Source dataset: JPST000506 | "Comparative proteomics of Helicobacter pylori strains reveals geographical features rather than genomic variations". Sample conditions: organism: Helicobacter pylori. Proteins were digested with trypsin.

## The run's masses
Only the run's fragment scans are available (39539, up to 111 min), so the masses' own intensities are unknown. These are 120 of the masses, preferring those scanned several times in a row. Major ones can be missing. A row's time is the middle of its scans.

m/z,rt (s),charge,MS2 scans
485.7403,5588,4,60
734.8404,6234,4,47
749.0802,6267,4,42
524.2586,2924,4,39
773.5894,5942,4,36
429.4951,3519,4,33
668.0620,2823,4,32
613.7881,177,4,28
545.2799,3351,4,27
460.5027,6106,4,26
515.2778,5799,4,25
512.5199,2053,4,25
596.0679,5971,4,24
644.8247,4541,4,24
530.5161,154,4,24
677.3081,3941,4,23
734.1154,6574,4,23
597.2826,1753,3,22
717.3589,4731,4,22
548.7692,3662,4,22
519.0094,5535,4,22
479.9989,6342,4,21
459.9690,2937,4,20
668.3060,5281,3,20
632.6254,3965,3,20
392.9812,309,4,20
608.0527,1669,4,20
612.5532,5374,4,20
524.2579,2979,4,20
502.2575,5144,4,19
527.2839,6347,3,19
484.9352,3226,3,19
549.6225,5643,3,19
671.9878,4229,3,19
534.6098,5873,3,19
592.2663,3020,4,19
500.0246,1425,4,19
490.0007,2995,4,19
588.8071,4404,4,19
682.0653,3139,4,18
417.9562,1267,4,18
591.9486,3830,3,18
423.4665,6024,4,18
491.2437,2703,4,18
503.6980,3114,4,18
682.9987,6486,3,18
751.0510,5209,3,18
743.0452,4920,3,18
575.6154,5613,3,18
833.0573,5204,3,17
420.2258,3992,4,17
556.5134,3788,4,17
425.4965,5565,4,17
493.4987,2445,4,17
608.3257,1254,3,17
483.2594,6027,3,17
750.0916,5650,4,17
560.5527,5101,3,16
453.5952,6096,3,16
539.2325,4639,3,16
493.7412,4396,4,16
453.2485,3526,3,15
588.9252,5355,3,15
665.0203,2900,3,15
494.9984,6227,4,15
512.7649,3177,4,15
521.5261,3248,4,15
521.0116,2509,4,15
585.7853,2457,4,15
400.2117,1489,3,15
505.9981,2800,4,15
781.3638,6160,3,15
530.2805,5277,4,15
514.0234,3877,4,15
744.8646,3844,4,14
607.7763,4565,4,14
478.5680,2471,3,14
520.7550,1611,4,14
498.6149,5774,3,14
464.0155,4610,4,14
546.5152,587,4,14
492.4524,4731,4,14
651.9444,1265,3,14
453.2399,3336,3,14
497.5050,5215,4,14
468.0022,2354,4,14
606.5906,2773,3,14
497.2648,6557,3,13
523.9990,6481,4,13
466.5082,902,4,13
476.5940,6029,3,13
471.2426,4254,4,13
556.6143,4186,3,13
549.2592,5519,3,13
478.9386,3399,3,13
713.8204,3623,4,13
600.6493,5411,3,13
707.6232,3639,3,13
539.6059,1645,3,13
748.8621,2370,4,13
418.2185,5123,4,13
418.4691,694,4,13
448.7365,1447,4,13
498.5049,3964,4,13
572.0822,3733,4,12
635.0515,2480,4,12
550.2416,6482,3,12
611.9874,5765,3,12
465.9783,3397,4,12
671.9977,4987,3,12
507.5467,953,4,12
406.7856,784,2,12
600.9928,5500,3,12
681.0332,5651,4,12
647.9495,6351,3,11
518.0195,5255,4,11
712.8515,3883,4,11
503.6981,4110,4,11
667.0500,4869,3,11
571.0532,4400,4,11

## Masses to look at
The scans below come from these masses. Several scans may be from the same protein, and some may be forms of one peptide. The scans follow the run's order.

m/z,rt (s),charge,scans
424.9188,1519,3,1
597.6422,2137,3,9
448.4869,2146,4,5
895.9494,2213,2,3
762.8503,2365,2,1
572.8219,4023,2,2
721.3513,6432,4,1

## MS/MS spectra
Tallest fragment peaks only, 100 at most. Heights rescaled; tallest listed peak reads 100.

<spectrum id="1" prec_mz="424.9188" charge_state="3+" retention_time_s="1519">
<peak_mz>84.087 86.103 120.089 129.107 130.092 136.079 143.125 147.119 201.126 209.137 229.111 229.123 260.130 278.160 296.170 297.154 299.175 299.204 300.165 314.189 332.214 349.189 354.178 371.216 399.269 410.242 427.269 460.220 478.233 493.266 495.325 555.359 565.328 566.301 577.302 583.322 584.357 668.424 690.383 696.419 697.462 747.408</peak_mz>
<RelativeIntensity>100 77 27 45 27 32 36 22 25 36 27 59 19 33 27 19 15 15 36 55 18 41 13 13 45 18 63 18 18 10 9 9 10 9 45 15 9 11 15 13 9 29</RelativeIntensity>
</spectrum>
Plausible peptides:
1. KGQIVGIVEAMK | 99%
Fragment matches:
- 278.160: y2
- 349.189: y3
- 478.233: y4
- 577.302: y5
- 690.383: y6
- 747.408: y7
- 314.189: b3
- 427.269: b4
- 460.220: y4-H2O
- 296.170: b3-H2O
- 297.154: b3-NH3
- 410.242: b4-NH3
- 399.269: a4
- 299.175: internal-GQI

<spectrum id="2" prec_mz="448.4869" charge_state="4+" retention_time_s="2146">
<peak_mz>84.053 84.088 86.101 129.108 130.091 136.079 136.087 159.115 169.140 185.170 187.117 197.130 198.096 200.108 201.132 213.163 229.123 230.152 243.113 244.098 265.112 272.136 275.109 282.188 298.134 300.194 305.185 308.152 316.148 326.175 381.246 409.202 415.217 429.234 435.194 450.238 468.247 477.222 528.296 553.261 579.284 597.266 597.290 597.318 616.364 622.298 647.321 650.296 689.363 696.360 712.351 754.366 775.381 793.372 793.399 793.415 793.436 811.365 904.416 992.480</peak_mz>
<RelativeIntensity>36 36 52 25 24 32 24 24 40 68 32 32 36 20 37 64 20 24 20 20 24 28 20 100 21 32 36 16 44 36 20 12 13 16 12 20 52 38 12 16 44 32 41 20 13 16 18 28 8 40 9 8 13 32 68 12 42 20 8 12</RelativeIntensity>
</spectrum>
Plausible peptides:
1. VISVEVGDAQPVEYGTK | 99%
Fragment matches:
- 305.185: y3
- 468.247: y4
- 597.290: y5
- 696.360: y6
- 793.415: y7
- 213.163: b2
- 300.194: b3
- 528.296: b5
- 230.152: y2-H2O
- 450.238: y4-H2O
- 579.284: y5-H2O
- 282.188: b3-H2O
- 381.246: b4-H2O
- 185.170: a2
- 244.098: internal-GDA
- 316.148: internal-SVE
- 326.175: internal-PVE
- 415.217: internal-SVEV
- 429.234: internal-ISVE

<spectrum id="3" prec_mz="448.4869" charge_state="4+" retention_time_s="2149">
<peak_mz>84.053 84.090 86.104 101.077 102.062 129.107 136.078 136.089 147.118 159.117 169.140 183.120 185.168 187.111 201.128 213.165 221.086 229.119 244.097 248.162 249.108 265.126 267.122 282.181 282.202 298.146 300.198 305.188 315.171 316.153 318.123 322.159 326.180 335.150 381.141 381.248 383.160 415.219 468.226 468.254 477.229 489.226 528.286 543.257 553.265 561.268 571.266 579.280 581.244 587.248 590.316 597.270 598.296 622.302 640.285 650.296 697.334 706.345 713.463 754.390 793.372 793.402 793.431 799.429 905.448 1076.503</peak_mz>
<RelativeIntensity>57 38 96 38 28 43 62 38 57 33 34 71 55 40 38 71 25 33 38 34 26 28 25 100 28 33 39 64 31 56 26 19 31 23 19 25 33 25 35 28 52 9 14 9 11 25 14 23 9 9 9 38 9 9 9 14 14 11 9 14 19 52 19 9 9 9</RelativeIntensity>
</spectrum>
The same precursor as scan 2 and at about the same time. The peaks in common include scan 2's b2, b3, b5, y3, y4 and y7.
Plausible peptides:
1. VISVEVGDAQPVEYGTK | 99%
Fragment matches:
- 147.118: y1
- 248.162: y2
- 305.188: y3
- 468.254: y4
- 597.270: y5
- 793.402: y7
- 213.165: b2
- 300.198: b3
- 528.286: b5
- 799.429: b8
- 129.107: y1-H2O
- 579.280: y5-H2O
- 282.181: b3-H2O
- 381.248: b4-H2O
- 185.168: a2
- 244.097: internal-GDA
- 298.146: internal-SVE-H2O
- 316.153: internal-SVE
- 326.180: internal-PVE
- 415.219: internal-SVEV
- 136.078: Imm-Y

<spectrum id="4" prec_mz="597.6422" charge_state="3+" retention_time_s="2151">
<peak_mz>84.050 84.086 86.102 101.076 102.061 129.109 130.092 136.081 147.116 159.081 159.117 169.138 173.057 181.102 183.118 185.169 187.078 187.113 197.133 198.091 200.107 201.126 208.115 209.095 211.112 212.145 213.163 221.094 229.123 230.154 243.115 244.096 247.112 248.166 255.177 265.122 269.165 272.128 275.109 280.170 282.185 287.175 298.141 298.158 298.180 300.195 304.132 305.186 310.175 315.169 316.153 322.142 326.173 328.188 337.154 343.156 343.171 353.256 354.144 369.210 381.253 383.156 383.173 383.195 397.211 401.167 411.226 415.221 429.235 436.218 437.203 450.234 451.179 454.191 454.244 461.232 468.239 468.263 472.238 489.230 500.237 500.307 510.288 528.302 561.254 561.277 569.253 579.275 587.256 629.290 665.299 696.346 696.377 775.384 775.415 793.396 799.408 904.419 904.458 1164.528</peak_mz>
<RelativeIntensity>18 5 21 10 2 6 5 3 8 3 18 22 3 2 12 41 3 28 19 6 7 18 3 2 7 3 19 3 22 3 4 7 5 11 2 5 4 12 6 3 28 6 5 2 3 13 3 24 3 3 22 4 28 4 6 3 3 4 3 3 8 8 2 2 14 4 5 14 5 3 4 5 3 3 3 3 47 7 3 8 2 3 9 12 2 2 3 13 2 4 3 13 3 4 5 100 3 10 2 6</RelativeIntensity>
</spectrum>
Same neutral mass as scan 2, in a different charge state and at about the same time. The peaks in common include that scan's b2, b3, b5, y3, y4 and y6.
Plausible peptides:
1. VISVEVGDAQPVEYGTK | 99%
Fragment matches:
- 147.116: y1
- 248.166: y2
- 305.186: y3
- 468.239: y4
- 696.346: y6
- 793.396: y7
- 397.211: y7(2+)
- 461.232: y8(2+)
- 1164.528: y11
- 213.163: b2
- 300.195: b3
- 528.302: b5
- 799.408: b8
- 230.154: y2-H2O
- 287.175: y3-H2O
- 450.234: y4-H2O
- 579.275: y5-H2O
- 775.384: y7-H2O
- 904.458: y8-NH3
- 282.185: b3-H2O
- 381.253: b4-H2O
- 510.288: b5-H2O
- 185.169: a2
- 500.307: a5
- 173.057: internal-GD
- 200.107: internal-AQ
- 201.126: internal-IS
- 221.094: internal-YG
- 244.096: internal-GDA
- 272.128: internal-VGD
- 298.141: internal-SVE-H2O
- 304.132: internal-YGT-H2O
- 310.175: internal-VEV-H2O
- 316.153: internal-SVE
- 322.142: internal-YGT
- 326.173: internal-PVE
- 328.188: internal-VEV
- 343.156: internal-VGDA
- 401.167: internal-EVGD
- 415.221: internal-SVEV
- 429.235: internal-ISVE
- 451.179: internal-EYGT
- 489.230: internal-PVEY

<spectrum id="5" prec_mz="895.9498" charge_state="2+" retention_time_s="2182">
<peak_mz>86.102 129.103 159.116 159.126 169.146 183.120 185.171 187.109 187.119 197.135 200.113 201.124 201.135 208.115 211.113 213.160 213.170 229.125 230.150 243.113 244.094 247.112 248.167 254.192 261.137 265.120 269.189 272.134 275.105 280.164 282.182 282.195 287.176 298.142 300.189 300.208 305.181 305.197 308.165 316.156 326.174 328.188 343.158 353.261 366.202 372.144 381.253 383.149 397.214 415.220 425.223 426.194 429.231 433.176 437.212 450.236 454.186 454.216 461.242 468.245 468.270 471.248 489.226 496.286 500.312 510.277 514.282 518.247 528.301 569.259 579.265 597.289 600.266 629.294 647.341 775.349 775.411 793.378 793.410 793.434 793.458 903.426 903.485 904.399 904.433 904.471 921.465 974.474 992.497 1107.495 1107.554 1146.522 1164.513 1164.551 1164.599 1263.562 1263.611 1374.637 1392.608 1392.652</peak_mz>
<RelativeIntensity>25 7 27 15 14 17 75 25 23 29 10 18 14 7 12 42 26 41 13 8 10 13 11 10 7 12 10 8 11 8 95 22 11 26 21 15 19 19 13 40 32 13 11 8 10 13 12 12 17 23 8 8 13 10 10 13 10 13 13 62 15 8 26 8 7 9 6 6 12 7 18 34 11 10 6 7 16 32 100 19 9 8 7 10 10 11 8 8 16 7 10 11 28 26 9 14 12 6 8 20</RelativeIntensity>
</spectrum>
The same neutral mass as scan 4, at another charge. Shared peaks include scan 4's b2, b3, b5, y3, y4, y7, y8(2+) and y11.
Plausible peptides:
1. VISVEVGDAQPVEYGTK | 99%
Fragment matches:
- 305.181: y3
- 468.245: y4
- 597.289: y5
- 793.410: y7
- 921.465: y8
- 461.242: y8(2+)
- 992.497: y9
- 1164.551: y11
- 1263.611: y12
- 1392.652: y13
- 213.160: b2
- 300.189: b3
- 528.301: b5
- 129.103: y1-H2O
- 230.150: y2-H2O
- 287.176: y3-H2O
- 450.236: y4-H2O
- 579.265: y5-H2O
- 775.411: y7-H2O
- 904.433: y8-NH3
- 974.474: y9-H2O
- 1146.522: y11-H2O
- 1374.637: y13-H2O
- 282.182: b3-H2O
- 381.253: b4-H2O
- 500.312: a5
- 159.116: internal-SV-CO
- 187.109: internal-SV
- 201.124: internal-IS
- 244.094: internal-GDA
- 308.165: internal-PVE-H2O
- 326.174: internal-PVE
- 328.188: internal-VEV
- 343.158: internal-VGDA
- 415.220: internal-SVEV
- 429.231: internal-ISVE
- 489.226: internal-PVEY

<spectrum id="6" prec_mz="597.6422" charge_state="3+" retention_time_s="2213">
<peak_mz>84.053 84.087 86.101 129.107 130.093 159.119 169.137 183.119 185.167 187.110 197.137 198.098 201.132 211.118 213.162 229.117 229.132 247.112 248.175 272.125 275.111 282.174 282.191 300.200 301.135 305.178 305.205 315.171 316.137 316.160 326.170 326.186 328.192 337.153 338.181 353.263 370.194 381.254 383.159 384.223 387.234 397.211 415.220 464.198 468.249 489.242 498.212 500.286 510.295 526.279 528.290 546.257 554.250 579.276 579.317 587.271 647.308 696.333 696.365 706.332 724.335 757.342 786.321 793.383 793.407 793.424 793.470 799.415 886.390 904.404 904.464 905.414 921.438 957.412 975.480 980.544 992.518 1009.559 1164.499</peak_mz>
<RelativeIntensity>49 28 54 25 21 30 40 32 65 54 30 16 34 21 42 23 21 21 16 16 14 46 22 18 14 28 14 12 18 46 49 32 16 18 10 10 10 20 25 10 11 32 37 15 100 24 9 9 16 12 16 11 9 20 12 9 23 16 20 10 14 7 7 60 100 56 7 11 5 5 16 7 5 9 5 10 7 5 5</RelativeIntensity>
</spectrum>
Same precursor as scan 4. The peaks in common include scan 4's b2, b3, b5, b8, y3, y4, y7 and y7(2+).
Plausible peptides:
1. VISVEVGDAQPVEYGTK | 99%
Fragment matches:
- 305.178: y3
- 468.249: y4
- 696.365: y6
- 793.407: y7
- 397.211: y7(2+)
- 921.438: y8
- 992.518: y9
- 554.250: y10(2+)
- 213.162: b2
- 300.200: b3
- 528.290: b5
- 799.415: b8
- 579.276: y5-H2O
- 904.464: y8-NH3
- 975.480: y9-NH3
- 282.174: b3-H2O
- 381.254: b4-H2O
- 510.295: b5-H2O
- 185.167: a2
- 272.125: internal-VGD
- 326.170: internal-PVE
- 328.192: internal-VEV
- 415.220: internal-SVEV
- 489.242: internal-PVEY
- 546.257: internal-PVEYG
- 647.308: internal-PVEYGT

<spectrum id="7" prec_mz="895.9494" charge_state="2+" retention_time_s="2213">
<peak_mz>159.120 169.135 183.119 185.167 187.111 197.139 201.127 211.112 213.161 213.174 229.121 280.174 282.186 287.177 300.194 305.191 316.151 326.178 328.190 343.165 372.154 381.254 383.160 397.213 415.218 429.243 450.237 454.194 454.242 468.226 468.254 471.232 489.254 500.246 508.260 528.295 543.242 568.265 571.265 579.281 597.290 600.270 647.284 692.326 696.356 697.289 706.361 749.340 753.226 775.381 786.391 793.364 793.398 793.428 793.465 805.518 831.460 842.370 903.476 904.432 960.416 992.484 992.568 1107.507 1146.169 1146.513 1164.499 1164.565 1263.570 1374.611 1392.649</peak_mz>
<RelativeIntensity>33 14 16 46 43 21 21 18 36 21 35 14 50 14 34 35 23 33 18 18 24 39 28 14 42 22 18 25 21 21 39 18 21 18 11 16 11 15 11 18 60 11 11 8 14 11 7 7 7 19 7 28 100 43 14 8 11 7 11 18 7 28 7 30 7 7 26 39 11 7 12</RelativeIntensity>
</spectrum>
Same precursor as scan 5. Shared peaks include that scan's b3, b5, y4, y5, y7, y9, y11 and y13.
Plausible peptides:
1. VISVEVGDAQPVEYGTK | 99%
Fragment matches:
- 305.191: y3
- 468.254: y4
- 597.290: y5
- 696.356: y6
- 793.398: y7
- 992.484: y9
- 1107.507: y10
- 1164.565: y11
- 1392.649: y13
- 213.161: b2
- 300.194: b3
- 528.295: b5
- 287.177: y3-H2O
- 450.237: y4-H2O
- 579.281: y5-H2O
- 775.381: y7-H2O
- 903.476: y8-H2O
- 904.432: y8-NH3
- 1146.513: y11-H2O
- 1374.611: y13-H2O
- 282.186: b3-H2O
- 381.254: b4-H2O
- 185.167: a2
- 187.111: internal-SV
- 201.127: internal-IS
- 211.112: internal-VE-H2O
- 229.121: internal-VE
- 316.151: internal-SVE
- 328.190: internal-VEV
- 343.165: internal-VGDA
- 372.154: internal-GDAQ
- 415.218: internal-SVEV

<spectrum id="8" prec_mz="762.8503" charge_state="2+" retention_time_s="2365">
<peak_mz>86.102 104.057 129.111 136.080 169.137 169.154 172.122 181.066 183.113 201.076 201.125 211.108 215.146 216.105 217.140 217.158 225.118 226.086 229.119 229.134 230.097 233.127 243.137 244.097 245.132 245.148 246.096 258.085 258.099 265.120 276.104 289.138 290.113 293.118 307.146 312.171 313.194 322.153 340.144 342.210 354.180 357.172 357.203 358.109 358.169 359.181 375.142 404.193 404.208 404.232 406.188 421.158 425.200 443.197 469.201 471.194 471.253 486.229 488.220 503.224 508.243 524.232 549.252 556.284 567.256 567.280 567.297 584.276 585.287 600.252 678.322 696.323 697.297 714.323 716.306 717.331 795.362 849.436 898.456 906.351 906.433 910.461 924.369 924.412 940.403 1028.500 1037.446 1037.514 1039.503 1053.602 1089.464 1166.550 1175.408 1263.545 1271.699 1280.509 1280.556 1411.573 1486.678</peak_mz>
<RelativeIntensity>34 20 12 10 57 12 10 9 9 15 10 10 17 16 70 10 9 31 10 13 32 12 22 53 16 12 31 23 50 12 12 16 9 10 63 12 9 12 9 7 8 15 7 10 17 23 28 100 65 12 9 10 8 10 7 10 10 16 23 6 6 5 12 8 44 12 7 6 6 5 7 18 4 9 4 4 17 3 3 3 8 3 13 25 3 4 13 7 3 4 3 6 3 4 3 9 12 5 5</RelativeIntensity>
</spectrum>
Plausible peptides:
1. IMNEIEVEYPC[+57.0215]K | 99%
Fragment matches:
- 307.146: y2
- 404.193: y3
- 567.256: y4
- 696.323: y5
- 795.362: y6
- 924.412: y7
- 1037.514: y8
- 1166.550: y9
- 1280.556: y10
- 1411.573: y11
- 245.132: b2
- 359.181: b3
- 488.220: b4
- 289.138: y2-H2O
- 290.113: y2-NH3
- 549.252: y4-H2O
- 906.433: y7-H2O
- 1263.545: y10-NH3
- 697.297: y11-H2O(2+)
- 471.194: b4-NH3
- 584.276: b5-NH3
- 217.140: a2
- 357.172: internal-NEI
- 421.158: internal-YPC[+57.0215]

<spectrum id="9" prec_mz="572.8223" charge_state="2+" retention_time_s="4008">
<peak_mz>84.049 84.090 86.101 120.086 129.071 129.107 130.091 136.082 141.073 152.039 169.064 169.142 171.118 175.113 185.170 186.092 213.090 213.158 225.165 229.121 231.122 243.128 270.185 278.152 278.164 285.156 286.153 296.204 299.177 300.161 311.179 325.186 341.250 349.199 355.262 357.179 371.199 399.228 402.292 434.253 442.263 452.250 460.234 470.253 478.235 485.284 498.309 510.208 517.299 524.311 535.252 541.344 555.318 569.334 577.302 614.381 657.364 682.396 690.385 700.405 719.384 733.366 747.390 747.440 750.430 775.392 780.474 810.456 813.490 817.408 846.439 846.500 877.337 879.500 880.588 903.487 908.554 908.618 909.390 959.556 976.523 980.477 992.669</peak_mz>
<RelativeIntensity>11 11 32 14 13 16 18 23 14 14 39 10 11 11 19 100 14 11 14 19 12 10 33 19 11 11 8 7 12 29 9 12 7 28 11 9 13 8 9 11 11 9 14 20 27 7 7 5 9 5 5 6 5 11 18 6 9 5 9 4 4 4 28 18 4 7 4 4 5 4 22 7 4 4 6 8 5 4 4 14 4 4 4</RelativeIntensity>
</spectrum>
Relative to scan 1, the neutral mass is about 128.10 Da lighter. Shared peaks include that scan's y2, y3, y4, y5, y6 and y7.
Plausible peptides:
1. GQIVGIVEAMK | 99%
Fragment matches:
- 278.152: y2
- 349.199: y3
- 478.235: y4
- 577.302: y5
- 690.385: y6
- 747.390: y7
- 846.500: y8
- 959.556: y9
- 186.092: b2
- 299.177: b3
- 130.091: y1-NH3
- 460.234: y4-H2O
- 169.064: b2-NH3
- 270.185: internal-IVG
- 300.161: internal-VEA
- 399.228: internal-GIVE

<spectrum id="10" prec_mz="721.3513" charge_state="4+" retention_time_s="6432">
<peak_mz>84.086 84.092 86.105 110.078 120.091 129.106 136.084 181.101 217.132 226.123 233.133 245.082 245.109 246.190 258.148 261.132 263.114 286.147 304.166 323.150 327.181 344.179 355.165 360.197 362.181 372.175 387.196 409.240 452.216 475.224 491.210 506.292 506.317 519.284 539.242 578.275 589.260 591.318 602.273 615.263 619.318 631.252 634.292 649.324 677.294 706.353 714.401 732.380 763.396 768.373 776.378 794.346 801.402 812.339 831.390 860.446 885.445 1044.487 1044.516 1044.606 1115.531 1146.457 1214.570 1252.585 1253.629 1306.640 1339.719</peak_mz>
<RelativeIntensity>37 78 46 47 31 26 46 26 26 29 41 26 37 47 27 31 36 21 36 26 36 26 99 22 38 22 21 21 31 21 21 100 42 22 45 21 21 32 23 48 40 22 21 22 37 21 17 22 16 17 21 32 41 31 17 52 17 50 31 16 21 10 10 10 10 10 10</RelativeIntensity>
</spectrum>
Plausible peptides:
1. KEDFVLSPM[+15.9949]VGTFYHAPSPGAEPYVK | 90%
Fragment matches:
- 246.190: y2
- 409.240: y3
- 506.292: y4
- 706.353: y6
- 763.396: y7
- 860.446: y8
- 1044.516: y10
- 1115.531: y11
- 1252.585: y12
- 258.148: b2
- 619.318: b5
- 732.380: b6
- 355.165: b3-H2O
- 602.273: b5-NH3
- 714.401: b6-H2O
- 801.402: b7-H2O
- 452.216: internal-PGAEP
- 491.210: internal-EDFV
- 539.242: internal-PSPGAE
- 615.263: internal-PGAEPY

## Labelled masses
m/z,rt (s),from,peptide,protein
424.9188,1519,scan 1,KGQIVGIVEAMK,accB
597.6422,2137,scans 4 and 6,VISVEVGDAQPVEYGTK,accB
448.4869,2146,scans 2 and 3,VISVEVGDAQPVEYGTK,accB
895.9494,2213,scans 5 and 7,VISVEVGDAQPVEYGTK,accB
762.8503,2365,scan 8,IMNEIEVEYPC[+57.0215]K,accB
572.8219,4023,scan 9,GQIVGIVEAMK,accB
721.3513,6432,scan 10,KEDFVLSPM[+15.9949]VGTFYHAPSPGAEPYVK,accB

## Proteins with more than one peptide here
- Scans 1, 2, 3, 4, 5, 6, 7, 8, 9 and 10: 5 peptides of Biotin carboxyl carrier protein of acetyl-CoA carboxylase (accB, A0A0L0Q3Y1). These scans cover residues 77-102 and 109-149 of its 156 residues.